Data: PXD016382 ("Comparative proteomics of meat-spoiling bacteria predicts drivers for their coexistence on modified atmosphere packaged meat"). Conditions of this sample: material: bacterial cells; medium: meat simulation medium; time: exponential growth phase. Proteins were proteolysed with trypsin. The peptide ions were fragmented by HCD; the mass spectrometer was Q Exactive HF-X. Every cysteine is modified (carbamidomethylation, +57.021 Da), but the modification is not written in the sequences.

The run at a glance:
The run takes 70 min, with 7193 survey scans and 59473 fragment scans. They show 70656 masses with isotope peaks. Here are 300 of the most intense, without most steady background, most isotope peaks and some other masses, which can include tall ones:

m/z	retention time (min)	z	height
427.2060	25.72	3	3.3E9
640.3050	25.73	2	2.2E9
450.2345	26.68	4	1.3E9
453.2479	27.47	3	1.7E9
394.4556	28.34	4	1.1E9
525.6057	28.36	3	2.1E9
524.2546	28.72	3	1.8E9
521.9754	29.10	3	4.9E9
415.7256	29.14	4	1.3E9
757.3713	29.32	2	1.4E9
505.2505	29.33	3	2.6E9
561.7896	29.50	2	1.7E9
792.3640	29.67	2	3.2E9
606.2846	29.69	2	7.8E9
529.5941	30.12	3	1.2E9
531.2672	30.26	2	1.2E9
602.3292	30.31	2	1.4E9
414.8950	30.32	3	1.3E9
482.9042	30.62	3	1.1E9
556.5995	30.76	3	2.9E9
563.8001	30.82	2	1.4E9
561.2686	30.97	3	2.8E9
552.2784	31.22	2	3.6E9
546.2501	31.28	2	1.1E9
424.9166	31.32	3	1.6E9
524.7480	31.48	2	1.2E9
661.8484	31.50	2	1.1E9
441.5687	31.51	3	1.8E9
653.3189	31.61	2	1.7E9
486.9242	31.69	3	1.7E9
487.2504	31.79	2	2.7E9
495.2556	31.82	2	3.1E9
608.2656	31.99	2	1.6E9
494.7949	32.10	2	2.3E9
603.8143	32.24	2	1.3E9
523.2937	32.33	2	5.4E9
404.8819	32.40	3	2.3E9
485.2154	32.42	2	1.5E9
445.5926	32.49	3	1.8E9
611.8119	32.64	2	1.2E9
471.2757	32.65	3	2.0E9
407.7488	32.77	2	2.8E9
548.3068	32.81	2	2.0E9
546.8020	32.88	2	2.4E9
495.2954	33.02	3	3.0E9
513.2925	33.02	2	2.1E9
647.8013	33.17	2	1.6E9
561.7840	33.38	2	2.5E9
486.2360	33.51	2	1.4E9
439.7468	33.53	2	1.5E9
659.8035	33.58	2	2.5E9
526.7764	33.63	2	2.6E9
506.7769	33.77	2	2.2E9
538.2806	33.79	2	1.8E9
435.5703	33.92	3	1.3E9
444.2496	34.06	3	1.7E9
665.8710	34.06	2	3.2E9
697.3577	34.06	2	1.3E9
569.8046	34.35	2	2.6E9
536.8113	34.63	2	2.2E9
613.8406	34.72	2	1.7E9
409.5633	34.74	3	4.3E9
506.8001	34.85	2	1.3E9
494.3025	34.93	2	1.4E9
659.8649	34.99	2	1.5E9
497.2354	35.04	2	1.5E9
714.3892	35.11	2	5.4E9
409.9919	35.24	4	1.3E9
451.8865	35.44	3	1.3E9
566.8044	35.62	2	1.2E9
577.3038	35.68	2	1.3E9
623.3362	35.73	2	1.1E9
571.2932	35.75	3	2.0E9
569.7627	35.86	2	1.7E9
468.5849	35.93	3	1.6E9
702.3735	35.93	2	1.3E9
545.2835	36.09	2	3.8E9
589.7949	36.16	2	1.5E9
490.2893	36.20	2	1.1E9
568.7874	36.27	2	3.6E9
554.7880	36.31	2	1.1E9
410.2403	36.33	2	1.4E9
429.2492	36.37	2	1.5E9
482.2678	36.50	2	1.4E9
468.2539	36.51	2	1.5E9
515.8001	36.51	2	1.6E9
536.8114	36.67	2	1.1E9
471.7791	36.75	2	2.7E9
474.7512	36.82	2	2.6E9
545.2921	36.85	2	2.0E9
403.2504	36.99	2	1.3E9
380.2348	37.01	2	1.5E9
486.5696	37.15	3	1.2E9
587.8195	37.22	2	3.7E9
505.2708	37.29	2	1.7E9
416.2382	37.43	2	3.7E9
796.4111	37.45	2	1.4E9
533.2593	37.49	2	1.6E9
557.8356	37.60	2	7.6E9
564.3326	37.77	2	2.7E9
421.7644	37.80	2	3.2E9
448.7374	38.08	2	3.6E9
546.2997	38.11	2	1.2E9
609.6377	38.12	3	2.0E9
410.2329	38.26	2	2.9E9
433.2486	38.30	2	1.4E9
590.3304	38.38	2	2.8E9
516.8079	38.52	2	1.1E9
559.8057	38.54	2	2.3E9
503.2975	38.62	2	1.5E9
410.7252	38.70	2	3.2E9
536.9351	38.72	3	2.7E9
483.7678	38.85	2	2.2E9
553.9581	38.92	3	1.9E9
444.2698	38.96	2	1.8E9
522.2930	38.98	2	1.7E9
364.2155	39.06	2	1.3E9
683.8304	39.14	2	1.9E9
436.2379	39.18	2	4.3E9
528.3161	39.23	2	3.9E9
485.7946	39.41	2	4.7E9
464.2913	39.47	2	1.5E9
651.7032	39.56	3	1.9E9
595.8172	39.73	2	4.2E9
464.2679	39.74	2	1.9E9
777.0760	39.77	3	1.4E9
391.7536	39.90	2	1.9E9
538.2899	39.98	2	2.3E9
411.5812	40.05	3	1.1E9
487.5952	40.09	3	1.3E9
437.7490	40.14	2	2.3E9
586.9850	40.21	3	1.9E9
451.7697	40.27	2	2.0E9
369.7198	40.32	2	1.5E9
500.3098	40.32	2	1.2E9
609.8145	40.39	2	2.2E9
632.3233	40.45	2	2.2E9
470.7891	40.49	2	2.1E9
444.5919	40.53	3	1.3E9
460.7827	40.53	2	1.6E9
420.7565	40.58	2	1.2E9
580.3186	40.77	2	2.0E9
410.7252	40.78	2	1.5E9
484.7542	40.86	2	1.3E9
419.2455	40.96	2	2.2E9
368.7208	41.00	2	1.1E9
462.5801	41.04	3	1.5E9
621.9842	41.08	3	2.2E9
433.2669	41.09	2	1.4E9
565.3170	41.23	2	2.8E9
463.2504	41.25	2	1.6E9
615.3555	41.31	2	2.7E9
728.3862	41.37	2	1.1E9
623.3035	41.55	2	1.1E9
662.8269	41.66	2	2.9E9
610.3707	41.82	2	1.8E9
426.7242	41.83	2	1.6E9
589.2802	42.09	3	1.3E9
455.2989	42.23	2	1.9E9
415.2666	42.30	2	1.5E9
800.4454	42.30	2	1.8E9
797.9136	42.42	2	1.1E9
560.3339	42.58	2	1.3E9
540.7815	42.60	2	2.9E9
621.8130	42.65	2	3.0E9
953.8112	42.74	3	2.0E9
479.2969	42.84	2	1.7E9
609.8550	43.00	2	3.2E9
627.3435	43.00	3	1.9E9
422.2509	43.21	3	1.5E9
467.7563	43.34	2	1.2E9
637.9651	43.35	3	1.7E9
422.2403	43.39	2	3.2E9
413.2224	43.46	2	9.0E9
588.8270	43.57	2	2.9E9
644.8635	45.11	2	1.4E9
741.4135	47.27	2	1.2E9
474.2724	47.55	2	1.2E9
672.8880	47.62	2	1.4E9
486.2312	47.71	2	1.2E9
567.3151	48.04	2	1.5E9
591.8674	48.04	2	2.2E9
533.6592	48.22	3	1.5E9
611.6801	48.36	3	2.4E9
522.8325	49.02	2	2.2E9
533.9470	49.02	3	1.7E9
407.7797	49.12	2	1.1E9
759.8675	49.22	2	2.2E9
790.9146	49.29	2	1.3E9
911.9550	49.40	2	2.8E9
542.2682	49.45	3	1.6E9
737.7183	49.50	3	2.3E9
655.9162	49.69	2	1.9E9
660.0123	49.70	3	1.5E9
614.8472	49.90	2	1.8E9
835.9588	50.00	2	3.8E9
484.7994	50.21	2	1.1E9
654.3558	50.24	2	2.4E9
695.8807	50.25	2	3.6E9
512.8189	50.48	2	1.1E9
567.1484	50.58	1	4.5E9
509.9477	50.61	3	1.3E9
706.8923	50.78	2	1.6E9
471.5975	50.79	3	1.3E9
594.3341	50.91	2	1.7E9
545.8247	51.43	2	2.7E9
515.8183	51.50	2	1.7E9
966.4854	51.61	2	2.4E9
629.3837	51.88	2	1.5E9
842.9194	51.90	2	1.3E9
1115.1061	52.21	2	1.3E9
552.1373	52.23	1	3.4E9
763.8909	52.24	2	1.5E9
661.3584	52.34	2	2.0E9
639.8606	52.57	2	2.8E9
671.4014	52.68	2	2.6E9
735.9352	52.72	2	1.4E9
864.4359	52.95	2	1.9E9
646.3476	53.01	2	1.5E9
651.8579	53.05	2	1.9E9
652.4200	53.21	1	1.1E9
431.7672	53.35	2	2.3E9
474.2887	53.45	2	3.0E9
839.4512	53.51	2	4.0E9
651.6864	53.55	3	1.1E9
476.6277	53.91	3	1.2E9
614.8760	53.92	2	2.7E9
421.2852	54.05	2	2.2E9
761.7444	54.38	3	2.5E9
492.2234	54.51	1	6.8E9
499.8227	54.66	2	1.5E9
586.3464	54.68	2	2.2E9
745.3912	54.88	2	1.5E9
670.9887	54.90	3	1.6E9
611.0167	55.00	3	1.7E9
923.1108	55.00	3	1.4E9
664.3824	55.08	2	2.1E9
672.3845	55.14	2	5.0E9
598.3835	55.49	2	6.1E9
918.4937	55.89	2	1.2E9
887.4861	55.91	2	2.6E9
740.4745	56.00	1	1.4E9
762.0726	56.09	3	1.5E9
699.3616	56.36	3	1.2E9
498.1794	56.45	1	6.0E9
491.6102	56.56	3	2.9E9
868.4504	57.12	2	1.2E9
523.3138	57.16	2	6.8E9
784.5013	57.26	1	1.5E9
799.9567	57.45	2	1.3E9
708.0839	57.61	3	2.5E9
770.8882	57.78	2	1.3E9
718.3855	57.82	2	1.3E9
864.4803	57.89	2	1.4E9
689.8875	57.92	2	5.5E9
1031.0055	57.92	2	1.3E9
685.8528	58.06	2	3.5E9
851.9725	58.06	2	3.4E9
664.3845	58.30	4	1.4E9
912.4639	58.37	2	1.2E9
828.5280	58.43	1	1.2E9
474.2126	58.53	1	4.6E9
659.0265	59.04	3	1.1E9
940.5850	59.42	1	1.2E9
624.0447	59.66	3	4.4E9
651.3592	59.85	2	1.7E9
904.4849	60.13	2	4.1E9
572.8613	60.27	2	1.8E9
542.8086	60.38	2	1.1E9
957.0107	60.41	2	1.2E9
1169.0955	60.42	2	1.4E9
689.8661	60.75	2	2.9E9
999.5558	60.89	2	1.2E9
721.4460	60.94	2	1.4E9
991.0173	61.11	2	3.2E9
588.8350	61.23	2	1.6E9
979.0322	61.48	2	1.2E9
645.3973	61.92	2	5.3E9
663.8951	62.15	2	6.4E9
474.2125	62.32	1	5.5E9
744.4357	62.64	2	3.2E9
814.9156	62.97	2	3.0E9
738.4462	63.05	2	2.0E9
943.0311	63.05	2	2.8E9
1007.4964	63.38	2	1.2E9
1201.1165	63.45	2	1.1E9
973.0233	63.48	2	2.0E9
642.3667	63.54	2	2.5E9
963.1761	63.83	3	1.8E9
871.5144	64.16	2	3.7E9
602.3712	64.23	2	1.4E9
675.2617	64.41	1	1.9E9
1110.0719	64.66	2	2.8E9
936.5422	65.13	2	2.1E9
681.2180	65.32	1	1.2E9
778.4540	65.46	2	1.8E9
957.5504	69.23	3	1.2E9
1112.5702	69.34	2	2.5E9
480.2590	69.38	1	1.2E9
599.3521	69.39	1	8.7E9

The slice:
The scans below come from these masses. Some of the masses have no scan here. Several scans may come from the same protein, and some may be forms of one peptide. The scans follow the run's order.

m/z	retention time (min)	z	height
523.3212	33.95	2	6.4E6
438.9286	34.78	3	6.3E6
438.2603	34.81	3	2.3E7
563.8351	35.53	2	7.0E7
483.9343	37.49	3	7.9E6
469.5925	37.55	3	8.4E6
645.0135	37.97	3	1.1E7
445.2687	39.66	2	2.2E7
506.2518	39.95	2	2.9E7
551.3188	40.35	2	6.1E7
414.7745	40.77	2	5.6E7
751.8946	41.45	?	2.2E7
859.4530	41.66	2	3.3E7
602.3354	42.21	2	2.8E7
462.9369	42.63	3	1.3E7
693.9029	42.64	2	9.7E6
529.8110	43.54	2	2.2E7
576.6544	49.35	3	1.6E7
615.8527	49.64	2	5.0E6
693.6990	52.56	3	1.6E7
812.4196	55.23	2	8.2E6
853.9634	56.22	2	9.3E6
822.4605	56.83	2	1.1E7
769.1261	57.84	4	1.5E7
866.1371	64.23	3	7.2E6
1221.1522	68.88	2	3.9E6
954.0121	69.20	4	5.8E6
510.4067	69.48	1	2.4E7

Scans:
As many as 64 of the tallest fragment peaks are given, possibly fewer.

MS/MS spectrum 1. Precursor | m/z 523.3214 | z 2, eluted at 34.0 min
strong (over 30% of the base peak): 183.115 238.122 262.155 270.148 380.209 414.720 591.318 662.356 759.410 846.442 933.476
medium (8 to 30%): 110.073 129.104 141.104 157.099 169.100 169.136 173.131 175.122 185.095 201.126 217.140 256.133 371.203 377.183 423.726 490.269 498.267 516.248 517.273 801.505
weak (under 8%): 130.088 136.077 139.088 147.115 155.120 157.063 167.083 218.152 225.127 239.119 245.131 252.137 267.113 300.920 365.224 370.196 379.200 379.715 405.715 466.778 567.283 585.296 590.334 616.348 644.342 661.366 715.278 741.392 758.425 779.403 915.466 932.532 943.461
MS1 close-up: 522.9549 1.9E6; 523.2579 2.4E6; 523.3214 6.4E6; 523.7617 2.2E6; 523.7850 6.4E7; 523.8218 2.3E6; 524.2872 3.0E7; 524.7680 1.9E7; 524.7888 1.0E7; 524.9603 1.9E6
Fragment assignments: y1 = 175.122 | y7 = 801.505 | y8²⁺ = 466.778 | b2 = 245.131 | a2 = 217.140
Peptide: LMGNTIIKR
Reliability: 90%
Protein: ATP-dependent Clp protease ATP-binding subunit ClpC (CKN69_07435, A0A2R7ZQK6)

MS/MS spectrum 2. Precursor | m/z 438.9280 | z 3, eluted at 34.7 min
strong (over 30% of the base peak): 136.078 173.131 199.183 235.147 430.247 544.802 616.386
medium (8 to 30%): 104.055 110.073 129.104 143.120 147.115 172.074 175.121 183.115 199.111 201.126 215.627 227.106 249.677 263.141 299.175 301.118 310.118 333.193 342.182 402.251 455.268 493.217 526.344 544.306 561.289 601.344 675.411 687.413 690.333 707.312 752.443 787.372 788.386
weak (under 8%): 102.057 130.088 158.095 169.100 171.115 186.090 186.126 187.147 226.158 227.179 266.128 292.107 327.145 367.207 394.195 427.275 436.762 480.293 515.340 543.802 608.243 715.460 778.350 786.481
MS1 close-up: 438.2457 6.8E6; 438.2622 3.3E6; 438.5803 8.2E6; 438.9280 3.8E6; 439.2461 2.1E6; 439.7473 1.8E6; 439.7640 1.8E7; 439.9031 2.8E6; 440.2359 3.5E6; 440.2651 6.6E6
Fragment assignments: y1 = 147.115 | y6 = 687.413 | y7 = 786.481 | y10²⁺ = 543.802 | b2 = 227.179 | y1-H2O = 129.104 | y1-NH3 = 130.088 | a2 = 199.183 | Imm-E = 102.057 | y10²⁺ isotope = 544.306
Peptide: IINGEVPKDLSK picked at isotope +2
Reliability: 60%
Close rivals: ILSESGIGAGVRR (prob. 20%)
The evidence is split between these peptides.
Protein: ATP-dependent Clp protease ATP-binding subunit ClpC (CKN69_07435, A0A2R7ZQK6), if the peptide is right

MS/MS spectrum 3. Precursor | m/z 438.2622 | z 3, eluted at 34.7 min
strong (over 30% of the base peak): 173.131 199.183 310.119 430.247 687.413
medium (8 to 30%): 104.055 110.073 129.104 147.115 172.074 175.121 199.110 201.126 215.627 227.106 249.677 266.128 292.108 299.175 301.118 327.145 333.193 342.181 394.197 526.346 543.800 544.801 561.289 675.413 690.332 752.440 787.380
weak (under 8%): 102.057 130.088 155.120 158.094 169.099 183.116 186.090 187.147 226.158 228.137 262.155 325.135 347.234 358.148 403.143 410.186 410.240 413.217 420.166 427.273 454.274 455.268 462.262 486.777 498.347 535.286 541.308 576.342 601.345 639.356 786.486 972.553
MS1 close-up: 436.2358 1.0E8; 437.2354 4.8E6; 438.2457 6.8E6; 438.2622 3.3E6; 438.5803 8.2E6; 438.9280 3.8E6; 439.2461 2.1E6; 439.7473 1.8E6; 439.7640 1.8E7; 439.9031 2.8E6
Fragment assignments: y1 = 147.115 | y3 = 347.234 | y4 = 462.262 | y6 = 687.413 | y7 = 786.486 | y9 = 972.553 | y9²⁺ = 486.777 | y10²⁺ = 543.800 | y1-H2O = 129.104 | y1-NH3 = 130.088 | y10-NH3²⁺ = 535.286 | a2 = 199.183 | Imm-E = 102.057
Peptide: IINGEVPKDLSK
Reliability: 99%
Protein: ATP-dependent Clp protease ATP-binding subunit ClpC (CKN69_07435, A0A2R7ZQK6)
Probable second peptide in the scan: VKNAIPEMPASR (3+, m/z 438.25): y1 = 175.121 | y2 = 262.155 | y3 = 333.193 | y4 = 430.247 | b5 = 526.346 | y5 = 561.289 | y6 = 690.332 | b7 = 752.440

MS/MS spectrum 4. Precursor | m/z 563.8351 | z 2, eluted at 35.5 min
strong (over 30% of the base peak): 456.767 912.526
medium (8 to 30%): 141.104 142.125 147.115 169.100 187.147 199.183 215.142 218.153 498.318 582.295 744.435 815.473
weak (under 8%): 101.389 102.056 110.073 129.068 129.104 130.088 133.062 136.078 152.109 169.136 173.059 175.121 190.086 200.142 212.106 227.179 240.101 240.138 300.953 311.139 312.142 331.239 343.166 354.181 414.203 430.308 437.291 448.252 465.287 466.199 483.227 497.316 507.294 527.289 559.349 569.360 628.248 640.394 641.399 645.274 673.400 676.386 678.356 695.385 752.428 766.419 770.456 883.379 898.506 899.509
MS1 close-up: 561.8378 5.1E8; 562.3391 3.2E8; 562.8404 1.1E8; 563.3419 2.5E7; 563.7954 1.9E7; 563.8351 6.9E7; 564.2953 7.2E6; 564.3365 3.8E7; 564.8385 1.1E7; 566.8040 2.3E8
Fragment assignments: y1 = 147.115 | y2 = 218.153 | y3 = 331.239 | y4 = 430.308 | y5 = 559.349 | y6 = 673.400 | y7 = 744.435 | y8 = 815.473 | y9 = 912.526 | y9²⁺ = 456.767 | y10²⁺ = 507.294 | b2 = 215.142 | y1-H2O = 129.104 | y1-NH3 = 130.088 | y2-H2O = 200.142 | y9-NH3²⁺ = 448.252 | a2 = 187.147 | int(PA-CO) = 141.104 | int(PA) = 169.100 | int(PAA) = 240.138 | int(NEV) = 343.166 | int(PAAN) = 354.181 | int(ANEV) = 414.203 | int(PAANE) = 483.227 | int(PAANEV) = 582.295 | Imm-E = 102.056
Peptide: ITPAANEVIAK
Reliability: 99%
Protein: ATP-dependent Clp protease ATP-binding subunit ClpC (CKN69_07435, A0A2R7ZQK6)

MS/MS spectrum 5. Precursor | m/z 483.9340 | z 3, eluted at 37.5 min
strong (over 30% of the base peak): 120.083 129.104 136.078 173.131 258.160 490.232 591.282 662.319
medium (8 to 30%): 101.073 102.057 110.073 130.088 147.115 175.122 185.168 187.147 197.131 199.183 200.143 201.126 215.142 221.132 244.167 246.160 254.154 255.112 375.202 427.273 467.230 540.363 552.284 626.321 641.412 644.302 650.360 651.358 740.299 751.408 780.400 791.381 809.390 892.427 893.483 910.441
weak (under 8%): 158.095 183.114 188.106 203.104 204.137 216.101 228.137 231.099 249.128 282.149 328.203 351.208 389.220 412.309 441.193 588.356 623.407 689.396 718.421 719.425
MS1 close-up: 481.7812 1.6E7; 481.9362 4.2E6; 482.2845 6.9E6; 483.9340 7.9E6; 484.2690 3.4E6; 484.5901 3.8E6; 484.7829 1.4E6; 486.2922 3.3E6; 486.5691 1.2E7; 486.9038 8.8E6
Fragment assignments: y1 = 175.122 | y2 = 246.160 | y3 = 375.202 | y3²⁺ = 188.106 | y4 = 490.232 | y5 = 591.282 | y6 = 662.319 | y7 = 809.390 | y8 = 910.441 | b2 = 200.143 | b3 = 328.203 | b4 = 427.273 | b5 = 540.363 | b6 = 641.412 | y1-NH3 = 158.095 | y7-H2O = 791.381 | y8-H2O = 892.427 | b2-NH3 = 183.114 | int(IT-CO) = 187.147 | int(IT-H2O) = 197.131 | int(IT) = 215.142 | int(TF-CO) = 221.132 | int(QV) = 228.137 | int(TF) = 249.128 | Imm-Q = 101.073 | Imm-E = 102.057 | Imm-F = 120.083
Peptide: AKQVITFATDEAR
Reliability: 99%
Protein: ATP-dependent Clp protease ATP-binding subunit ClpC (CKN69_07435, A0A2R7ZQK6)
Probable second peptide in the scan: SLDDKLEVYNQK (3+, m/z 484.59): y1 = 147.115 | b2 = 201.126 | y3 = 389.220 | y4 = 552.284 | y5 = 651.358 | y6 = 780.400 | y7 = 893.483

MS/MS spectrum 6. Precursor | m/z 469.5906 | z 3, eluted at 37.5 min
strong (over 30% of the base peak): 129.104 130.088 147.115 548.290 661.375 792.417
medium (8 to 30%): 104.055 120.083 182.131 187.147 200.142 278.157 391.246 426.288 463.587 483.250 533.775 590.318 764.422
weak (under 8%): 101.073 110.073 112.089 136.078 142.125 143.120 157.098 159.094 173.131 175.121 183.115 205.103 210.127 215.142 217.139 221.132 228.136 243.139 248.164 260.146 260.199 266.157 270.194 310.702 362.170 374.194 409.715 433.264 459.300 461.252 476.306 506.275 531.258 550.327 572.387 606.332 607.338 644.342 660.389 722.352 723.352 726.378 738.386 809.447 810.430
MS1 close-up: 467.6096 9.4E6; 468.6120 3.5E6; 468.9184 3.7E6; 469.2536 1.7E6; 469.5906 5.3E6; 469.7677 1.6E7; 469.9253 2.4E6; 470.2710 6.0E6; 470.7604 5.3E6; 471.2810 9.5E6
Fragment assignments: y1 = 175.121 | y4²⁺ = 266.157 | y6²⁺ = 374.194 | y7²⁺ = 409.715 | y8²⁺ = 483.250 | y9²⁺ = 533.775 | y10²⁺ = 590.318 | b2 = 228.136 | b2-H2O = 210.127 | a1 = 101.073 | a2 = 200.142 | precursor-H2O³⁺ = 463.587 | Imm-R-NH3 = 112.089 | Imm-F = 120.083
Peptide: QVITFATDEARR
Reliability: 99%
Protein: ATP-dependent Clp protease ATP-binding subunit ClpC (CKN69_07435, A0A2R7ZQK6)

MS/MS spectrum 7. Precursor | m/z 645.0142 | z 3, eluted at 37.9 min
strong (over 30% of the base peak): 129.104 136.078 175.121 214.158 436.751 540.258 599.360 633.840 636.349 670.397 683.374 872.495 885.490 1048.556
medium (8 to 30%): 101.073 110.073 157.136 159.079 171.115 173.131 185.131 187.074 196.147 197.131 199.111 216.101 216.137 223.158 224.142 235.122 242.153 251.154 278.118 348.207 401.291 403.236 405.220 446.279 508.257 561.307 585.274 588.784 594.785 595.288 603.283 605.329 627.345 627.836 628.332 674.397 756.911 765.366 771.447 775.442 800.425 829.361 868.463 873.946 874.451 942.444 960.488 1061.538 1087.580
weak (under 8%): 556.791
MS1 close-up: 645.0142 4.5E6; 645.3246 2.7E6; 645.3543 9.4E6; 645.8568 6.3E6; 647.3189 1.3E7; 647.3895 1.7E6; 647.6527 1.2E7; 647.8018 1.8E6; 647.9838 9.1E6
Fragment assignments: y1 = 175.121 | y4 = 446.279 | y5 = 561.307 | y6 = 674.397 | y7 = 775.442 | y8 = 872.495 | y8²⁺ = 436.751 | y11 = 1087.580 | b2 = 216.137 | b11 = 960.488 | b12 = 1061.538 | b2-NH3 = 199.111 | int(TGG) = 216.101 | int(PTLDSL) = 627.345 | Imm-Q = 101.073
Peptide: SKAATAQSTGGTPTLDSLAR
Reliability: 90%
Protein: ATP-dependent Clp protease ATP-binding subunit ClpC (CKN69_07435, A0A2R7ZQK6)

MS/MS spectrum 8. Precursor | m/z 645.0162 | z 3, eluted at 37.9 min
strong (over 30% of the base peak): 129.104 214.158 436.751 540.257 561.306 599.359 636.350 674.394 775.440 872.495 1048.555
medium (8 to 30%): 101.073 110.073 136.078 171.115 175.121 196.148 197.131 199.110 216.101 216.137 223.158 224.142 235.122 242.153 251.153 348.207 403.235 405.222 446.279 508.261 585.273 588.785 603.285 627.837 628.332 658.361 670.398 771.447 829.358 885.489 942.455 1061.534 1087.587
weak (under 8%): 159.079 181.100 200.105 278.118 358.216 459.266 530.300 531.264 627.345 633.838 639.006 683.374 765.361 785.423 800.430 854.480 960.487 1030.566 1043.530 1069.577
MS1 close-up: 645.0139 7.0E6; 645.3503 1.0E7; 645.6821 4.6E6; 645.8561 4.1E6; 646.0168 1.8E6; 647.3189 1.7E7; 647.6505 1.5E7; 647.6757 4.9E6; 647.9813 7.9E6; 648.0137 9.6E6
Same precursor as scan 7 and at about the same time. Recurring here: scan 7's y1, y4, y5, y6, y7, y8, y8²⁺ and y11.
Fragment assignments: y1 = 175.121 | y4 = 446.279 | y5 = 561.306 | y6 = 674.394 | y7 = 775.440 | y8 = 872.495 | y8²⁺ = 436.751 | y10 = 1030.566 | y11 = 1087.587 | b2 = 216.137 | b4 = 358.216 | b5 = 459.266 | b6 = 530.300 | b7 = 658.361 | b11 = 960.487 | b12 = 1061.534 | y8-H2O = 854.480 | y11-H2O = 1069.577 | b2-NH3 = 199.110 | b12-H2O = 1043.530 | precursor-H2O³⁺ = 639.006 | int(TG) = 159.079 | int(AQ) = 200.105 | int(QS) = 216.101 | int(PTLDSL) = 627.345 | Imm-Q = 101.073
Peptide: SKAATAQSTGGTPTLDSLAR
Reliability: 99%
Protein: ATP-dependent Clp protease ATP-binding subunit ClpC (CKN69_07435, A0A2R7ZQK6)

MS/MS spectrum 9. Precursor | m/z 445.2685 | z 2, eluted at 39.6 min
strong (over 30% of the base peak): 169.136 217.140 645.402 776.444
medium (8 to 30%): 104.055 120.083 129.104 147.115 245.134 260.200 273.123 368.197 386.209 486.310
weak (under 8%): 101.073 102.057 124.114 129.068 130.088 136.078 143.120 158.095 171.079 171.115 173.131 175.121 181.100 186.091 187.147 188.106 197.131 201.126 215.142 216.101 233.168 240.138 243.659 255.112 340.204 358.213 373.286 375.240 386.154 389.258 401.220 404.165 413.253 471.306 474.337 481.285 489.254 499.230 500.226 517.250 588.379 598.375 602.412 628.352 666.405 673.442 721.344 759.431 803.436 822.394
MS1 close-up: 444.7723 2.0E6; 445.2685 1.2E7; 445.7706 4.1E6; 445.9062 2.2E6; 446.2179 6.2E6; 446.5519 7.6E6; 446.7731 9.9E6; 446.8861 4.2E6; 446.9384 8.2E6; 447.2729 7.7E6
Fragment assignments: y1 = 147.115 | y2 = 260.200 | y3 = 373.286 | y4 = 474.337 | y5 = 588.379 | y6 = 645.402 | y7 = 776.444 | b2 = 245.134 | b5 = 517.250 | y1-H2O = 129.104 | y1-NH3 = 130.088 | b5-NH3 = 500.226 | a2 = 217.140 | a5 = 489.254 | int(TI-CO) = 187.147 | int(NT-CO) = 188.106 | int(TI-H2O) = 197.131 | int(TI) = 215.142 | int(NT) = 216.101 | int(GNT-H2O) = 255.112 | int(GNT) = 273.123 | int(GNTI) = 386.209 | int(MGNT) = 404.165 | Imm-M = 104.055
Peptide: LMGNTIIK
Reliability: 99%
Protein: ATP-dependent Clp protease ATP-binding subunit ClpC (CKN69_07435, A0A2R7ZQK6)

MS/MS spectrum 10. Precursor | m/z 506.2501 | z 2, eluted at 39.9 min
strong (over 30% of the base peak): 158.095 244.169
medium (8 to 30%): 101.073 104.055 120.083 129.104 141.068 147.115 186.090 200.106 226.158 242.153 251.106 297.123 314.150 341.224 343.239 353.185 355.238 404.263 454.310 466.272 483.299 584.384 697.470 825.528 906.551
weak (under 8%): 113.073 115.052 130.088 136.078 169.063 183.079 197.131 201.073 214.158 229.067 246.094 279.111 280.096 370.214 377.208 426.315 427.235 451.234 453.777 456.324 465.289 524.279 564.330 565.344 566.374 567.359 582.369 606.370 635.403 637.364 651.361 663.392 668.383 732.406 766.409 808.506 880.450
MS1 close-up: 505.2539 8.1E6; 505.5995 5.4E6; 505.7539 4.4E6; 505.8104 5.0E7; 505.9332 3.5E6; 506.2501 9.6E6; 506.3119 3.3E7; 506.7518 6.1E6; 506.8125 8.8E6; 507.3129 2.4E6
Fragment assignments: y1 = 147.115 | y3 = 377.208 | y4 = 524.279 | y5 = 637.364 | y6 = 766.409 | y7 = 880.450 | b2 = 246.094 | y1-H2O = 129.104 | y1-NH3 = 130.088 | b2-NH3 = 229.067 | Imm-M = 104.055 | Imm-F = 120.083
Peptide: MNELFTEK
Reliability: 90%
Protein: ATP-dependent Clp protease ATP-binding subunit ClpC (CKN69_07435, A0A2R7ZQK6)
Probable second peptide in the scan: NAQIQLVPK (2+, m/z 505.81): b2 = 186.090 | y2 = 244.169 | b3 = 314.150 | y3 = 343.239 | b4 = 427.235 | y4 = 456.324 | y5 = 584.384 | b6 = 668.383 | y6 = 697.470 | y7 = 825.528

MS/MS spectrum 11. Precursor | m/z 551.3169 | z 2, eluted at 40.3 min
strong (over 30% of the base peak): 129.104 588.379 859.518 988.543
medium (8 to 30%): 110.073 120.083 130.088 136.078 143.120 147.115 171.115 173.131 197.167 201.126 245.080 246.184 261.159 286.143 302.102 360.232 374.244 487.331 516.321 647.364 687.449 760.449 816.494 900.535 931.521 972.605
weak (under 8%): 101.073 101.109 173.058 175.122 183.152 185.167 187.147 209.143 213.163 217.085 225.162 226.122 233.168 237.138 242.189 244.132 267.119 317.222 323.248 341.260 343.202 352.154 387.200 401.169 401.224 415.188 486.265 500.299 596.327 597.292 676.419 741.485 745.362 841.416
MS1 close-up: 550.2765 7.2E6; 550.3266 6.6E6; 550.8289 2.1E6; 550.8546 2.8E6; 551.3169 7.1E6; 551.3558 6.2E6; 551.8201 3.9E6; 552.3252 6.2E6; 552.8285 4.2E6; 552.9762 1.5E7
Fragment assignments: y1 = 147.115 | y2 = 246.184 | y3 = 317.222 | y4 = 374.244 | y5 = 487.331 | y6 = 588.379 | y7 = 687.449 | y8 = 816.494 | y9 = 931.521 | y10 = 988.543 | b2 = 171.115 | b3 = 286.143 | b4 = 415.188 | y1-H2O = 129.104 | y1-NH3 = 130.088 | y10-NH3²⁺ = 486.265 | b6-H2O = 597.292 | a2 = 143.120 | int(GDE) = 302.102 | int(TIGA) = 343.202 | int(GDEV) = 401.169 | Imm-K = 101.109
Peptide: IGDEVTIGAVK
Reliability: 99%
Protein: ATP-dependent Clp protease ATP-binding subunit ClpC (CKN69_07435, A0A2R7ZQK6)

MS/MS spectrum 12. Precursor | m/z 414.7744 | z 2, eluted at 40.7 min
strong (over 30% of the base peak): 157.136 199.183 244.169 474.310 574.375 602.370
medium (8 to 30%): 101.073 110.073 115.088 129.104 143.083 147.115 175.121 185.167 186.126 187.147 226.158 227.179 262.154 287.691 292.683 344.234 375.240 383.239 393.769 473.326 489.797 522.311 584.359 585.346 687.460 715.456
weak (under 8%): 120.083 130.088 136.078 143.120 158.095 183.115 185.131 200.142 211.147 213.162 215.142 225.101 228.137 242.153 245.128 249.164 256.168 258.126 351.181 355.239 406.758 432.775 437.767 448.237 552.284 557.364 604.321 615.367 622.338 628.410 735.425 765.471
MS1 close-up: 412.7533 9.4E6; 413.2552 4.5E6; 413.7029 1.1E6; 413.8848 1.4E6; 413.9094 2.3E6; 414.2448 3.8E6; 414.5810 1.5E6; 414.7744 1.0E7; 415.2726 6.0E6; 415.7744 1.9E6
Fragment assignments: y1 = 175.121 | y2 = 262.154 | y3 = 375.240 | y4 = 474.310 | y5 = 602.370 | y6 = 715.456 | b2 = 227.179 | b3 = 355.239 | y1-NH3 = 158.095 | y2-NH3 = 245.128 | y5-H2O = 584.359 | y5-NH3 = 585.346 | y5-H2O²⁺ = 292.683 | a2 = 199.183 | Imm-Q = 101.073
Peptide: LIQVLSR
Reliability: 99%
Protein: ATP-dependent Clp protease ATP-binding subunit ClpC (CKN69_07435, A0A2R7ZQK6)

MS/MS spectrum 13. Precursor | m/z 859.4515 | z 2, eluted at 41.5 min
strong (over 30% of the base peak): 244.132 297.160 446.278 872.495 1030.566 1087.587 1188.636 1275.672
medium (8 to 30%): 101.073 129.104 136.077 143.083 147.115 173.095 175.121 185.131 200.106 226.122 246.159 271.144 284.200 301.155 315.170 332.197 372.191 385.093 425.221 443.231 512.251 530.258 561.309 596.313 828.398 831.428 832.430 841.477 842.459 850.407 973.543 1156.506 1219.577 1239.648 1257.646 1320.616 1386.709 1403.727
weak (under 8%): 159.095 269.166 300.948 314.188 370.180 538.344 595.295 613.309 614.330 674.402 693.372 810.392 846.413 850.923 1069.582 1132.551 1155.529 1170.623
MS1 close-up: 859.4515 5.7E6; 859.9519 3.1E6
Compared with scan 7, the neutral mass is about 215.13 Da lighter. Recurring here: that scan's y1, y4, y5, y8 and y11. Moved by the same mass: scan 7's b12 to 846.413 (b10 here).
Fragment assignments: y1 = 175.121 | y2 = 246.159 | y4 = 446.278 | y5 = 561.309 | y8 = 872.495 | y9 = 973.543 | y10 = 1030.566 | y11 = 1087.587 | y12 = 1188.636 | y13 = 1275.672 | y14 = 1403.727 | b2 = 143.083 | b3 = 244.132 | b4 = 315.170 | b5 = 443.231 | b10 = 846.413 | y11-H2O = 1069.582 | y12-H2O = 1170.623 | y14-NH3 = 1386.709 | b3-H2O = 226.122 | b4-H2O = 297.160 | b5-H2O = 425.221 | b6-H2O = 512.251 | b10-H2O = 828.398 | int(AT) = 173.095 | int(LA) = 185.131 | int(AQ) = 200.106 | int(TAQ) = 301.155 | int(ATAQ) = 372.191 | Imm-Q = 101.073
Peptide: AATAQSTGGTPTLDSLAR
Reliability: 99%
Protein: ATP-dependent Clp protease ATP-binding subunit ClpC (CKN69_07435, A0A2R7ZQK6)

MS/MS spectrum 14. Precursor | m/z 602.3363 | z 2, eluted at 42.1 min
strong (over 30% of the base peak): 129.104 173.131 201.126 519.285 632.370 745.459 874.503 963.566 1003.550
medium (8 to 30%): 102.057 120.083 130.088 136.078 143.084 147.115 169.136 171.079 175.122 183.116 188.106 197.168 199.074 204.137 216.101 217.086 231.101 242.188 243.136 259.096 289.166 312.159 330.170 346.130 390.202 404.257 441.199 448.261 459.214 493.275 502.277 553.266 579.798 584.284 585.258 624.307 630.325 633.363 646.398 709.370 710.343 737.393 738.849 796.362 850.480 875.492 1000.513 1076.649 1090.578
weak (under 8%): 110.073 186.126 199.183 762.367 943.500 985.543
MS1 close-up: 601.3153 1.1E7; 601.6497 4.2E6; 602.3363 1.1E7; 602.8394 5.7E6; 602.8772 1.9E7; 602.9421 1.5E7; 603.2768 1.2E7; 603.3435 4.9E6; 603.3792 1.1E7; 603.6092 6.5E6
Fragment assignments: y1 = 147.115 | y4 = 404.257 | y5 = 519.285 | y6 = 632.370 | y7 = 745.459 | y8 = 874.503 | y9 = 1003.550 | y9²⁺ = 502.277 | y10 = 1090.578 | b2 = 201.126 | b3 = 330.170 | b4 = 459.214 | y1-H2O = 129.104 | y1-NH3 = 130.088 | y9-H2O = 985.543 | y9-H2O²⁺ = 493.275 | b2-H2O = 183.116 | b3-H2O = 312.159 | b4-H2O = 441.199 | a2 = 173.131 | int(SE-H2O) = 199.074 | int(SE) = 217.086 | int(EE-CO) = 231.101 | int(EL) = 243.136 | int(EE) = 259.096 | int(SEE) = 346.130 | Imm-E = 102.057
Peptide: LSEELLN(+0.98)GTVK
Reliability: 99%
Protein: ATP-dependent Clp protease ATP-binding subunit ClpC (CKN69_07435, A0A2R7ZQK6)

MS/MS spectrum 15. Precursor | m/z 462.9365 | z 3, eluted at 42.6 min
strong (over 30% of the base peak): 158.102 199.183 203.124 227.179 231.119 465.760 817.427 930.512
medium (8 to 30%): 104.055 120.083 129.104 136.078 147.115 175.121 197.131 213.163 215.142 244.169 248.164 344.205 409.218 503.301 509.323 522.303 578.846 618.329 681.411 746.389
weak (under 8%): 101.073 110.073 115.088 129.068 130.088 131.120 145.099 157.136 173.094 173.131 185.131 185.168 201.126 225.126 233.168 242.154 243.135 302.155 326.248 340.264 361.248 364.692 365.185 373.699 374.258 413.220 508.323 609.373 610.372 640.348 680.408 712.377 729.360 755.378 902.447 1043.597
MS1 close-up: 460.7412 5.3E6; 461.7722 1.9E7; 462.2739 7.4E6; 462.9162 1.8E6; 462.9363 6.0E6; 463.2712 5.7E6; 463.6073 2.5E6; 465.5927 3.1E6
Fragment assignments: y1 = 175.121 | y3 = 374.258 | y4 = 503.301 | y5 = 618.329 | y6 = 746.389 | y6²⁺ = 373.699 | y7 = 817.427 | y7²⁺ = 409.218 | y8 = 930.512 | y8²⁺ = 465.760 | y9 = 1043.597 | y9²⁺ = 522.303 | y10²⁺ = 578.846 | b2 = 231.119 | b3 = 344.205 | y6-NH3 = 729.360 | y6-H2O²⁺ = 364.692 | y6-NH3²⁺ = 365.185 | a2 = 203.124 | int(LA-CO) = 157.136 | int(LA) = 185.131 | int(VL-CO) = 185.168 | int(LI-CO) = 199.183 | int(VL) = 213.163 | int(LI) = 227.179 | int(VLI) = 326.248 | int(LIL) = 340.264 | Imm-Q = 101.073 | Imm-M = 104.055
Peptide: MVLILAQDEAKR
Reliability: 99%
Protein: ATP-dependent Clp protease ATP-binding subunit ClpC (CKN69_07435, A0A2R7ZQK6)
Probable second peptide in the scan: EIATFITK (2+, m/z 461.77): y1 = 147.115 | b2 = 243.135 | y2 = 248.164 | y3 = 361.248 | y4 = 508.323 | y5 = 609.373 | y6 = 680.408

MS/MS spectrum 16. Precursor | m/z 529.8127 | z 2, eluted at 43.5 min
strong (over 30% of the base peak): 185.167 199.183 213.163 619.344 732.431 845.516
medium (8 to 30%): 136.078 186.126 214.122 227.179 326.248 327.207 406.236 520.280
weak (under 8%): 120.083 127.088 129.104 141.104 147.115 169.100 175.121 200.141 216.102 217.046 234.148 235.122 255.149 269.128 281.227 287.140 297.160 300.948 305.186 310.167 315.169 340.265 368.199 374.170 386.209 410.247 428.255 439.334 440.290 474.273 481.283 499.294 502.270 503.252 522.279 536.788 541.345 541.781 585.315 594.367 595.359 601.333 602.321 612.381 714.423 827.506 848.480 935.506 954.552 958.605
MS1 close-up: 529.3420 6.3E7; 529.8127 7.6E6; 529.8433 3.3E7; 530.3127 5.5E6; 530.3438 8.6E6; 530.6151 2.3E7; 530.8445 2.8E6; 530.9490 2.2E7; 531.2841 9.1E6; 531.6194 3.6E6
Fragment assignments: no ion series assigned
Peptide: no reliable match

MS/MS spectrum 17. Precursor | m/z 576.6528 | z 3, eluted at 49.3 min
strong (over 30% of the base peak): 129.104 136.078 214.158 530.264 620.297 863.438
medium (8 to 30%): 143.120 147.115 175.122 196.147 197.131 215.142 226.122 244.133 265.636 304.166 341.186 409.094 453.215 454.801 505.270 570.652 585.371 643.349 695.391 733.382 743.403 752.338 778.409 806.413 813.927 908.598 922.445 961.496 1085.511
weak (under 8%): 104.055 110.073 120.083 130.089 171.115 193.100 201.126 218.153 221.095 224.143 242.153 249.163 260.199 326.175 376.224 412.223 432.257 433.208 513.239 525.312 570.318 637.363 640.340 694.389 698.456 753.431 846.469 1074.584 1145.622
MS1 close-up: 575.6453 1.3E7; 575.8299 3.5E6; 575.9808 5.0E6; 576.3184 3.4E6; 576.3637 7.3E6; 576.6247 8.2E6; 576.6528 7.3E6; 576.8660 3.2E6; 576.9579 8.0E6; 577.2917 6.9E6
Fragment assignments: y1 = 147.115 | y2 = 218.153 | y4 = 376.224 | y5 = 505.270 | y6 = 620.297 | y7 = 733.382 | y8 = 846.469 | y9 = 961.496 | y10 = 1074.584 | y11 = 1145.622 | y12²⁺ = 637.363 | y14²⁺ = 743.403 | b2 = 242.153 | y1-H2O = 129.104 | y1-NH3 = 130.089 | y2-NH3 = 201.126 | y5-H2O²⁺ = 244.133 | b2-H2O = 224.143 | a2 = 214.158 | precursor-H2O³⁺ = 570.318 | int(LPD) = 326.175 | int(PDK) = 341.186 | int(PDKA) = 412.223 | int(PDKAI) = 525.312 | int(PDKAID) = 640.340 | precursor-H2O³⁺ isotope = 570.652
Peptide: QLPDKAIDLIDESAAK picked at isotope +1
Reliability: 99%
Protein: ATP-dependent Clp protease ATP-binding subunit ClpC (CKN69_07435, A0A2R7ZQK6)

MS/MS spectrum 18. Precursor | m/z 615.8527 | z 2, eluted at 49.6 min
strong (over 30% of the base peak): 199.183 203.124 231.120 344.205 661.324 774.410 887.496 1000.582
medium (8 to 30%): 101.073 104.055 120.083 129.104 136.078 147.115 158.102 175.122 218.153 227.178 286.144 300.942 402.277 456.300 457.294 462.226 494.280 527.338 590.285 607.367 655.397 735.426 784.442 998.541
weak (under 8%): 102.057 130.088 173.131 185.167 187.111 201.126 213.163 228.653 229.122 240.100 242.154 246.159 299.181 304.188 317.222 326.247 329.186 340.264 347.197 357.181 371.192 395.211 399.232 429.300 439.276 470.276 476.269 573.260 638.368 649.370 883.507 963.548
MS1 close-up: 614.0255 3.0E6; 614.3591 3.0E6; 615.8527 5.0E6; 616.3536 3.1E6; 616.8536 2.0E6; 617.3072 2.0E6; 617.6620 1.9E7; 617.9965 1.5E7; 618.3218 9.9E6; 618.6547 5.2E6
Relative to scan 15, this peptide measures about 156.10 Da lighter. Recurring here: that scan's b2 and b3. Shifted by that mass: scan 15's y4 to 347.197 (y3 here), y5 to 462.226 (y4 here), y6 to 590.285 (y5 here), y7 to 661.324 (y6 here), y8 to 774.410 (y7 here).
Fragment assignments: y1 = 147.115 | y2 = 218.153 | y3 = 347.197 | y4 = 462.226 | y5 = 590.285 | y6 = 661.324 | y7 = 774.410 | y8 = 887.496 | y9 = 1000.582 | b2 = 231.120 | b3 = 344.205 | b4 = 457.294 | y1-H2O = 129.104 | y1-NH3 = 130.088 | y2-NH3 = 201.126 | y3-H2O = 329.186 | y5-NH3 = 573.260 | b4-H2O = 439.276 | a2 = 203.124 | int(VL-CO) = 185.167 | int(LI-CO) = 199.183 | int(VL) = 213.163 | int(LI) = 227.178 | int(VLI) = 326.247 | int(LIL) = 340.264 | Imm-Q = 101.073 | Imm-E = 102.057 | Imm-M = 104.055
Peptide: MVLILAQDEAK
Reliability: 99%
Protein: ATP-dependent Clp protease ATP-binding subunit ClpC (CKN69_07435, A0A2R7ZQK6)
Probable second peptide in the scan: GHTVVLQIDVEQAPLAR (3+, m/z 616.02): y1 = 175.122 | y2 = 246.159 | b4 = 395.211 | y4 = 456.300 | b5 = 494.280 | y5 = 527.338 | b6 = 607.367 | y6 = 655.397 | b7 = 735.426 | y7 = 784.442 | y8 = 883.507 | y9 = 998.541

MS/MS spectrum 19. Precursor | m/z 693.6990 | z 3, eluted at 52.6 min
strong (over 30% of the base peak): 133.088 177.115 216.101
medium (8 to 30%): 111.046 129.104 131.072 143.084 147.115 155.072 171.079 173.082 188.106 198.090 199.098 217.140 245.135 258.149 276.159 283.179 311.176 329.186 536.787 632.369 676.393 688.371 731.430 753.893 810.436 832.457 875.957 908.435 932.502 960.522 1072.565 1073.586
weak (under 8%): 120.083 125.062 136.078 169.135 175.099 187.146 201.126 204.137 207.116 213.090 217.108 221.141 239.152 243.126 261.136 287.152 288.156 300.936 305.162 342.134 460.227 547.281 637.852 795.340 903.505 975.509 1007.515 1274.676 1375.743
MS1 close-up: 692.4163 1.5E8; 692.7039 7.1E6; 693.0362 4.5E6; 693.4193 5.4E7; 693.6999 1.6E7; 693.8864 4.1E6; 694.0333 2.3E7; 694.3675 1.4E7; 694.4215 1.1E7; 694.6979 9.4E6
Fragment assignments: y1 = 147.115 | y2 = 276.159 | y7 = 832.457 | y8 = 903.505 | y9 = 960.522 | y12 = 1274.676 | y12²⁺ = 637.852 | y13 = 1375.743 | y13²⁺ = 688.371 | y14²⁺ = 753.893 | y15²⁺ = 810.436 | y16²⁺ = 875.957 | y17²⁺ = 932.502 | b2 = 216.101 | b3 = 329.186 | b4 = 460.227 | y1-H2O = 129.104 | y2-H2O = 258.149 | b2-H2O = 198.090 | b3-H2O = 311.176 | a2 = 188.106
Peptide: NTIMIMTSNLGATALRDEK
Reliability: 99%
Protein: ATP-dependent Clp protease ATP-binding subunit ClpC (CKN69_07435, A0A2R7ZQK6)

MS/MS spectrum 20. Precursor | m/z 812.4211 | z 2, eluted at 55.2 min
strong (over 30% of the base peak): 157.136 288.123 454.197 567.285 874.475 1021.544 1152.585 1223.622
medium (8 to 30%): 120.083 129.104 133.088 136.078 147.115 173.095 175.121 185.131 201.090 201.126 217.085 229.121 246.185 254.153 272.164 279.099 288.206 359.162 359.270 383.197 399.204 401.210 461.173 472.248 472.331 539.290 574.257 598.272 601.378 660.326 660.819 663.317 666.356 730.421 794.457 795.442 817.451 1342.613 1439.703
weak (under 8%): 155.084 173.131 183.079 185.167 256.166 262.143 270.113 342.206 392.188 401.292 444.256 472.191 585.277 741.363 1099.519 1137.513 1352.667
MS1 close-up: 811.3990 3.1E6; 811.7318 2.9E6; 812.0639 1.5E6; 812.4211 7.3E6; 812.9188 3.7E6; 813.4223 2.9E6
Fragment assignments: y1 = 175.121 | y2 = 288.206 | y3 = 401.292 | y4 = 472.331 | y5 = 601.378 | y6 = 730.421 | y7 = 817.451 | y8 = 874.475 | y9 = 1021.544 | y10 = 1152.585 | y11 = 1223.622 | y12 = 1352.667 | y13 = 1439.703 | b2 = 185.131 | b3 = 272.164 | b4 = 401.210 | b5 = 472.248 | b3-H2O = 254.153 | b4-H2O = 383.197 | b6-H2O = 585.277 | a2 = 157.136 | int(EA-CO) = 173.095 | int(LS-CO) = 173.131 | int(EA-H2O) = 183.079 | int(EA) = 201.090 | int(LS) = 201.126 | int(SE) = 217.085 | int(SEA-H2O) = 270.113 | int(SEA) = 288.123 | Imm-F = 120.083
Peptide: ALSEAMFGSEEALIR
Reliability: 99%
Protein: ATP-dependent Clp protease ATP-binding subunit ClpC (CKN69_07435, A0A2R7ZQK6)

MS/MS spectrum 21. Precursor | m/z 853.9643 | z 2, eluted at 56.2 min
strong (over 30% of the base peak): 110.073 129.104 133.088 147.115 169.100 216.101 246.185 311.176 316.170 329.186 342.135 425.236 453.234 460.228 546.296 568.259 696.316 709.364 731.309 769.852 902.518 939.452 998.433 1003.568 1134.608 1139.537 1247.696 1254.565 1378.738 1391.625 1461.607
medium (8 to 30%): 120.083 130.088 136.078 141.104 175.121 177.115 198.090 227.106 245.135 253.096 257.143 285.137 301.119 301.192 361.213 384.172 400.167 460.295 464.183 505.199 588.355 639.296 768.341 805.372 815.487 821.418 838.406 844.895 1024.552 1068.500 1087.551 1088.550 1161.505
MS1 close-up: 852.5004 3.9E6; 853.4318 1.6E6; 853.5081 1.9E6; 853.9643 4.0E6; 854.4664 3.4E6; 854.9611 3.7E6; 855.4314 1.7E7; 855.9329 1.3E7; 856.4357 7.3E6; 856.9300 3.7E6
Compared with scan 19, the neutral mass is about 372.16 Da lighter. Shared peaks include that scan's b2, b3 and b4. Moved by the same mass: that scan's y7 to 460.295 (y4 here), y9 to 588.355 (y6 here), y12 to 902.518 (y9 here), y13 to 1003.568 (y10 here).
Fragment assignments: y1 = 175.121 | y4 = 460.295 | y6 = 588.355 | y8 = 815.487 | y9 = 902.518 | y10 = 1003.568 | y11 = 1134.608 | y12 = 1247.696 | y13 = 1378.738 | b2 = 216.101 | b3 = 329.186 | b4 = 460.228 | b2-H2O = 198.090 | b3-H2O = 311.176 | a3 = 301.192
Peptide: NTIMIMTSNLGATALR
Reliability: 99%
Protein: ATP-dependent Clp protease ATP-binding subunit ClpC (CKN69_07435, A0A2R7ZQK6)

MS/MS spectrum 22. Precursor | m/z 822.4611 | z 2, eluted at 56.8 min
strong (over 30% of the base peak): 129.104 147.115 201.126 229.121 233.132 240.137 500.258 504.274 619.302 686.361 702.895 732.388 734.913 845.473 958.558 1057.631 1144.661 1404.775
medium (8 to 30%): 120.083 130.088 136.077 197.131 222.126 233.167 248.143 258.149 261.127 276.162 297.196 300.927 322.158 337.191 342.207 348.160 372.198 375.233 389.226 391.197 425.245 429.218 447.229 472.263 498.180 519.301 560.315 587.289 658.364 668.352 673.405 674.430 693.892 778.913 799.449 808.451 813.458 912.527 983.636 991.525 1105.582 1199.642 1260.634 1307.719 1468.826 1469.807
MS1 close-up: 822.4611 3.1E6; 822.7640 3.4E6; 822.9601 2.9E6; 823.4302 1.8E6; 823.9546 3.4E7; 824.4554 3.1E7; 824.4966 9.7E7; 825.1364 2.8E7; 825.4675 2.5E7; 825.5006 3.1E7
Fragment assignments: y1 = 147.115 | y2 = 276.162 | y3 = 375.233 | y4 = 504.274 | y5 = 619.302 | y6 = 732.388 | y7 = 845.473 | y8 = 958.558 | y9 = 1057.631 | y10 = 1144.661 | y11 = 1307.719 | y12 = 1404.775 | y12²⁺ = 702.895 | b2 = 240.137 | b3 = 337.191 | b4 = 500.258 | b5 = 587.289 | b6 = 686.361 | b7 = 799.449 | b8 = 912.527 | y1-H2O = 129.104 | y1-NH3 = 130.088 | y2-H2O = 258.149 | y12-H2O²⁺ = 693.892 | b2-H2O = 222.126 | b6-H2O = 668.352 | a4 = 472.263 | a6 = 658.364 | precursor-H2O²⁺ = 813.458 | int(LD-CO) = 201.126 | int(LD) = 229.121 | int(PY-CO) = 233.132 | int(PY) = 261.127 | int(LLD) = 342.207 | int(PYS) = 348.160 | int(KPY) = 389.226 | int(PYSV) = 447.229 | int(PYSVI) = 560.315 | int(PYSVIL) = 673.405 | Imm-Y = 136.077
Peptide: (-17.03)-QKPYSVILLDEVEK
Reliability: 99%
Protein: ATP-dependent Clp protease ATP-binding subunit ClpC (CKN69_07435, A0A2R7ZQK6)

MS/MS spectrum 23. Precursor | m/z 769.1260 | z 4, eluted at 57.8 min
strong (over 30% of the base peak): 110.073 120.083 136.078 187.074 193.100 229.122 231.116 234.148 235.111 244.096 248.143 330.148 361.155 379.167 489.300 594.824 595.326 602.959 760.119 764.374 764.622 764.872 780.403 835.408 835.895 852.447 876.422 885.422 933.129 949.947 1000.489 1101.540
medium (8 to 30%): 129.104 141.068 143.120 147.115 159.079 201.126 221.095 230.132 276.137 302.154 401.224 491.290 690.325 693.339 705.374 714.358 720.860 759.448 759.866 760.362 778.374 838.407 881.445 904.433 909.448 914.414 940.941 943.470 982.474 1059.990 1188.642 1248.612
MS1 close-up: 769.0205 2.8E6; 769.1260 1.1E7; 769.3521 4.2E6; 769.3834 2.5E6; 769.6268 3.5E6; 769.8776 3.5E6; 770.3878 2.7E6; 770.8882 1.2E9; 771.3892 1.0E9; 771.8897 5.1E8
Fragment assignments: y1 = 147.115 | y2 = 234.148 | y5 = 491.290 | y8 = 780.403 | y9 = 943.470 | y10 = 1000.489 | y11 = 1101.540 | y12 = 1248.612 | y13²⁺ = 693.339 | y19³⁺ = 714.358 | y22³⁺ = 838.407 | y23³⁺ = 876.422 | y24³⁺ = 909.448 | y25³⁺ = 933.129 | b2 = 276.137 | y1-H2O = 129.104 | y7-H2O = 705.374 | y10-H2O = 982.474 | b3-NH3 = 330.148 | b8-H2O = 914.414 | b14-H2O²⁺ = 835.408 | b14-NH3²⁺ = 835.895 | b15-NH3²⁺ = 904.433 | a2 = 248.143 | precursor-H2O⁴⁺ = 764.374 | precursor-NH3⁴⁺ = 764.622 | int(TG-H2O) = 141.068 | int(TG) = 159.079 | int(GY-CO) = 193.100 | int(SI) = 201.126 | int(GY) = 221.095 | int(NE) = 244.096 | int(TGYG) = 379.167 | Imm-H = 110.073 | Imm-F = 120.083 | Imm-Y = 136.078 | precursor-NH3⁴⁺ isotope = 764.872
Peptide: QFAVNEQDVREEIEHFTGYGTMGSISK picked at isotope +1
Reliability: 95%
Protein: ATP-dependent Clp protease ATP-binding subunit ClpC (CKN69_07435, A0A2R7ZQK6)

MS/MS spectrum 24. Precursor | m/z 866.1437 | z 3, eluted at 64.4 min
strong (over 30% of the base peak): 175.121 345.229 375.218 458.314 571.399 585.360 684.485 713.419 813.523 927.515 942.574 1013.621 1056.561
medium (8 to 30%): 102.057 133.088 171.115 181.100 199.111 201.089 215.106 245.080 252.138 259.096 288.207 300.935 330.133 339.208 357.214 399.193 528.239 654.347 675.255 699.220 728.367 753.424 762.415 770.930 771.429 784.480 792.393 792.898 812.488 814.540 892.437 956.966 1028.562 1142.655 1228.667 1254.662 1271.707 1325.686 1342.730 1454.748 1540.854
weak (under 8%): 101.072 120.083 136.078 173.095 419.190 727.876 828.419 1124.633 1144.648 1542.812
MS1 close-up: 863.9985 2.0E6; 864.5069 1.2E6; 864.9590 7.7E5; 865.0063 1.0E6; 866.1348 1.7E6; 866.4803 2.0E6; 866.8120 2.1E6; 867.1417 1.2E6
Fragment assignments: y1 = 175.121 | y2 = 288.207 | y3 = 345.229 | y4 = 458.314 | y5 = 571.399 | y6 = 684.485 | y7 = 813.523 | y8 = 942.574 | y9 = 1013.621 | y10 = 1142.655 | y11 = 1271.707 | y12 = 1342.730 | y14 = 1540.854 | y14²⁺ = 770.930 | b3 = 375.218 | b5 = 585.360 | b6 = 713.419 | b6²⁺ = 357.214 | b7 = 812.488 | b8 = 927.515 | b9 = 1056.561 | b11 = 1254.662 | b13 = 1454.748 | b13²⁺ = 727.876 | b14²⁺ = 792.393 | b16²⁺ = 892.437 | b17²⁺ = 956.966 | y14-NH3²⁺ = 762.415 | b12-H2O²⁺ = 654.347 | a9 = 1028.562 | int(LG) = 171.115 | int(TA) = 173.095 | int(PT-H2O) = 181.100 | int(PT) = 199.111 | int(AE) = 201.089 | int(VD) = 215.106 | int(DE) = 245.080 | int(EE) = 259.096 | int(AEE) = 330.133 | int(PIQ) = 339.208 | int(EPTA) = 399.193 | int(PTAEE) = 528.239 | Imm-Q = 101.072 | Imm-E = 102.057 | Imm-F = 120.083 | y14²⁺ isotope = 771.429 | b14²⁺ isotope = 792.898
Peptide: RFAPIQVDEPTAEEAEEILLGLR
Reliability: 90%
Protein: ATP-dependent Clp protease ATP-binding subunit ClpC (CKN69_07435, A0A2R7ZQK6)

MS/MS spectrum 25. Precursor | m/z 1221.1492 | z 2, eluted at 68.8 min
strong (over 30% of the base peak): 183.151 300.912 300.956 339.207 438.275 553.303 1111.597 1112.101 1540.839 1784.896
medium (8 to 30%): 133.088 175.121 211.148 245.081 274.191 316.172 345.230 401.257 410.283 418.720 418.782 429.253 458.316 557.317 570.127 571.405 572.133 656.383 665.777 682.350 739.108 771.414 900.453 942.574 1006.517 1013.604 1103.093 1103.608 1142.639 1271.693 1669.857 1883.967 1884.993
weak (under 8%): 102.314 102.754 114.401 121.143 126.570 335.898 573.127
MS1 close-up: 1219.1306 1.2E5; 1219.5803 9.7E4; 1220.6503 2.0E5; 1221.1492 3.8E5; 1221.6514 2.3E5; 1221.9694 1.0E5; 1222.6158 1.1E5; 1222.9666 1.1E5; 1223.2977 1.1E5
Fragment assignments: y1 = 175.121 | y3 = 345.230 | y4 = 458.316 | y5 = 571.405 | y8 = 942.574 | y9 = 1013.604 | y10 = 1142.639 | y11 = 1271.693 | y14 = 1540.839 | y15 = 1669.857 | y16 = 1784.896 | y17 = 1883.967 | y18²⁺ = 1006.517 | y20²⁺ = 1111.597 | b3 = 316.172 | b4 = 429.253 | b5 = 557.317 | b6 = 656.383 | b7 = 771.414 | b8 = 900.453 | y20-NH3²⁺ = 1103.093 | a4 = 401.257 | int(PIQ) = 339.207 | int(PIQV) = 438.275 | int(PIQVD) = 553.303 | int(PIQVDE) = 682.350 | y20²⁺ isotope = 1112.101
Peptide: FAPIQVDEPTAEEAEEILLGLR picked at isotope +1
Reliability: 99%
Protein: ATP-dependent Clp protease ATP-binding subunit ClpC (CKN69_07435, A0A2R7ZQK6)

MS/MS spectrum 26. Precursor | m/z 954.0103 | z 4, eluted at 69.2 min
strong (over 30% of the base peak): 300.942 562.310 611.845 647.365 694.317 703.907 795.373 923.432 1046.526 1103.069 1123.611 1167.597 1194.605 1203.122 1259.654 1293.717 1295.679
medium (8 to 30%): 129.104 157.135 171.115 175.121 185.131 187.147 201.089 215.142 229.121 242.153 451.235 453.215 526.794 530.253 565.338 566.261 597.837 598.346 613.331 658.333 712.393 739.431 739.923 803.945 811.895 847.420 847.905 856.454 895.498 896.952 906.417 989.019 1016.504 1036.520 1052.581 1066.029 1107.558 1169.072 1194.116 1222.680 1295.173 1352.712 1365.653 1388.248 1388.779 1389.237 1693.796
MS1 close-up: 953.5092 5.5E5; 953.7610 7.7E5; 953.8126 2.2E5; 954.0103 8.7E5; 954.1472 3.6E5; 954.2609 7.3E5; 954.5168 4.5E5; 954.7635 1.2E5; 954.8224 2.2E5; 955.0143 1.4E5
Fragment assignments: y1 = 175.121 | y3 = 451.235 | y4 = 566.261 | y5 = 694.317 | y6 = 795.373 | y7 = 923.432 | y8 = 1036.520 | y9 = 1107.558 | y11 = 1365.653 | y13²⁺ = 811.895 | y14²⁺ = 847.420 | y15²⁺ = 896.952 | y17²⁺ = 989.019 | y18²⁺ = 1046.526 | y19²⁺ = 1103.069 | y20²⁺ = 1167.597 | y21²⁺ = 1203.122 | y22²⁺ = 1259.654 | y23²⁺ = 1295.173 | b2 = 229.121 | b5 = 530.253 | b8 = 856.454 | b10 = 1052.581 | b10²⁺ = 526.794 | b11 = 1123.611 | b11²⁺ = 562.310 | b12 = 1222.680 | b12²⁺ = 611.845 | b13 = 1293.717 | b13²⁺ = 647.365 | b14²⁺ = 703.907 | b15²⁺ = 739.431 | b16²⁺ = 803.945 | b27²⁺ = 1388.248 | y7-NH3 = 906.417 | y7-H2O²⁺ = 453.215 | y21-H2O²⁺ = 1194.116 | y21-NH3²⁺ = 1194.605 | b14-H2O = 1388.779 | int(AI-CO) = 157.135 | int(VA) = 171.115 | int(AI) = 185.131 | int(AE) = 201.089 | int(IQ) = 242.153 | int(PTPVAV) = 565.338 | y23²⁺ isotope = 1295.679
Peptide: LDVSDKPTPVAVAIAELDALVAEKEEAIQTQDFER picked at isotope +2
Reliability: 99%
Protein: ATP-dependent Clp protease ATP-binding subunit ClpC (CKN69_07435, A0A2R7ZQK6)

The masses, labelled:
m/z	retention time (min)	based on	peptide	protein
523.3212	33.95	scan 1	LMGNTIIKR	ATP-dependent Clp protease ATP-binding subunit ClpC (A0A2R7ZQK6)
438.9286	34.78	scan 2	IINGEVPKDLSK picked at isotope +2 (uncertain)	ATP-dependent Clp protease ATP-binding subunit ClpC (A0A2R7ZQK6), if the peptide is right
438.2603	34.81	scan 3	IINGEVPKDLSK	ATP-dependent Clp protease ATP-binding subunit ClpC (A0A2R7ZQK6)
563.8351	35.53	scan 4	ITPAANEVIAK	ATP-dependent Clp protease ATP-binding subunit ClpC (A0A2R7ZQK6)
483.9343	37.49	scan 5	AKQVITFATDEAR	ATP-dependent Clp protease ATP-binding subunit ClpC (A0A2R7ZQK6)
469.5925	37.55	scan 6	QVITFATDEARR	ATP-dependent Clp protease ATP-binding subunit ClpC (A0A2R7ZQK6)
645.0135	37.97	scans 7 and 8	SKAATAQSTGGTPTLDSLAR	ATP-dependent Clp protease ATP-binding subunit ClpC (A0A2R7ZQK6)
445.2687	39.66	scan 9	LMGNTIIK	ATP-dependent Clp protease ATP-binding subunit ClpC (A0A2R7ZQK6)
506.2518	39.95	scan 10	MNELFTEK	ATP-dependent Clp protease ATP-binding subunit ClpC (A0A2R7ZQK6)
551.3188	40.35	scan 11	IGDEVTIGAVK	ATP-dependent Clp protease ATP-binding subunit ClpC (A0A2R7ZQK6)
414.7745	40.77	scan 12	LIQVLSR	ATP-dependent Clp protease ATP-binding subunit ClpC (A0A2R7ZQK6)
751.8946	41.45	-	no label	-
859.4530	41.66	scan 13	AATAQSTGGTPTLDSLAR	ATP-dependent Clp protease ATP-binding subunit ClpC (A0A2R7ZQK6)
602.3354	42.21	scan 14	LSEELLN(+0.98)GTVK	ATP-dependent Clp protease ATP-binding subunit ClpC (A0A2R7ZQK6)
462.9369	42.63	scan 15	MVLILAQDEAKR	ATP-dependent Clp protease ATP-binding subunit ClpC (A0A2R7ZQK6)
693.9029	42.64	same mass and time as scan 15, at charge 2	MVLILAQDEAKR	ATP-dependent Clp protease ATP-binding subunit ClpC (A0A2R7ZQK6)
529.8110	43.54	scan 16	no label	-
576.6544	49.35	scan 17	QLPDKAIDLIDESAAK picked at isotope +1	ATP-dependent Clp protease ATP-binding subunit ClpC (A0A2R7ZQK6)
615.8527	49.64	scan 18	MVLILAQDEAK	ATP-dependent Clp protease ATP-binding subunit ClpC (A0A2R7ZQK6)
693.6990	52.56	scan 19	NTIMIMTSNLGATALRDEK	ATP-dependent Clp protease ATP-binding subunit ClpC (A0A2R7ZQK6)
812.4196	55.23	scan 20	ALSEAMFGSEEALIR	ATP-dependent Clp protease ATP-binding subunit ClpC (A0A2R7ZQK6)
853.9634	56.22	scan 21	NTIMIMTSNLGATALR	ATP-dependent Clp protease ATP-binding subunit ClpC (A0A2R7ZQK6)
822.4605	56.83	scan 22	(-17.03)-QKPYSVILLDEVEK	ATP-dependent Clp protease ATP-binding subunit ClpC (A0A2R7ZQK6)
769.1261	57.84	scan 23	QFAVNEQDVREEIEHFTGYGTMGSISK picked at isotope +1	ATP-dependent Clp protease ATP-binding subunit ClpC (A0A2R7ZQK6)
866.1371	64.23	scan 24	RFAPIQVDEPTAEEAEEILLGLR	ATP-dependent Clp protease ATP-binding subunit ClpC (A0A2R7ZQK6)
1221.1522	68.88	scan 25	FAPIQVDEPTAEEAEEILLGLR picked at isotope +1	ATP-dependent Clp protease ATP-binding subunit ClpC (A0A2R7ZQK6)
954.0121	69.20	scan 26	LDVSDKPTPVAVAIAELDALVAEKEEAIQTQDFER picked at isotope +2	ATP-dependent Clp protease ATP-binding subunit ClpC (A0A2R7ZQK6)
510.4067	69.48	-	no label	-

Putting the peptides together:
- Scans 1, 3, 4, 5, 6, 7, 8, 9, 10, 11, 12, 13, 14, 15, 17, 18, 19, 20, 21, 22, 23, 24, 25 and 26: 23 peptides of ATP-dependent Clp protease ATP-binding subunit ClpC (CKN69_07435, A0A2R7ZQK6). These scans cover residues 1-8, 11-22, 51-77, 87-100, 158-177, 201-207, 234-245, 342-364, 395-410, 413-447, 566-580, 617-630, 660-678, 734-742, 752-762 and 786-807 of its 827 residues. Scan 2 may belong here too.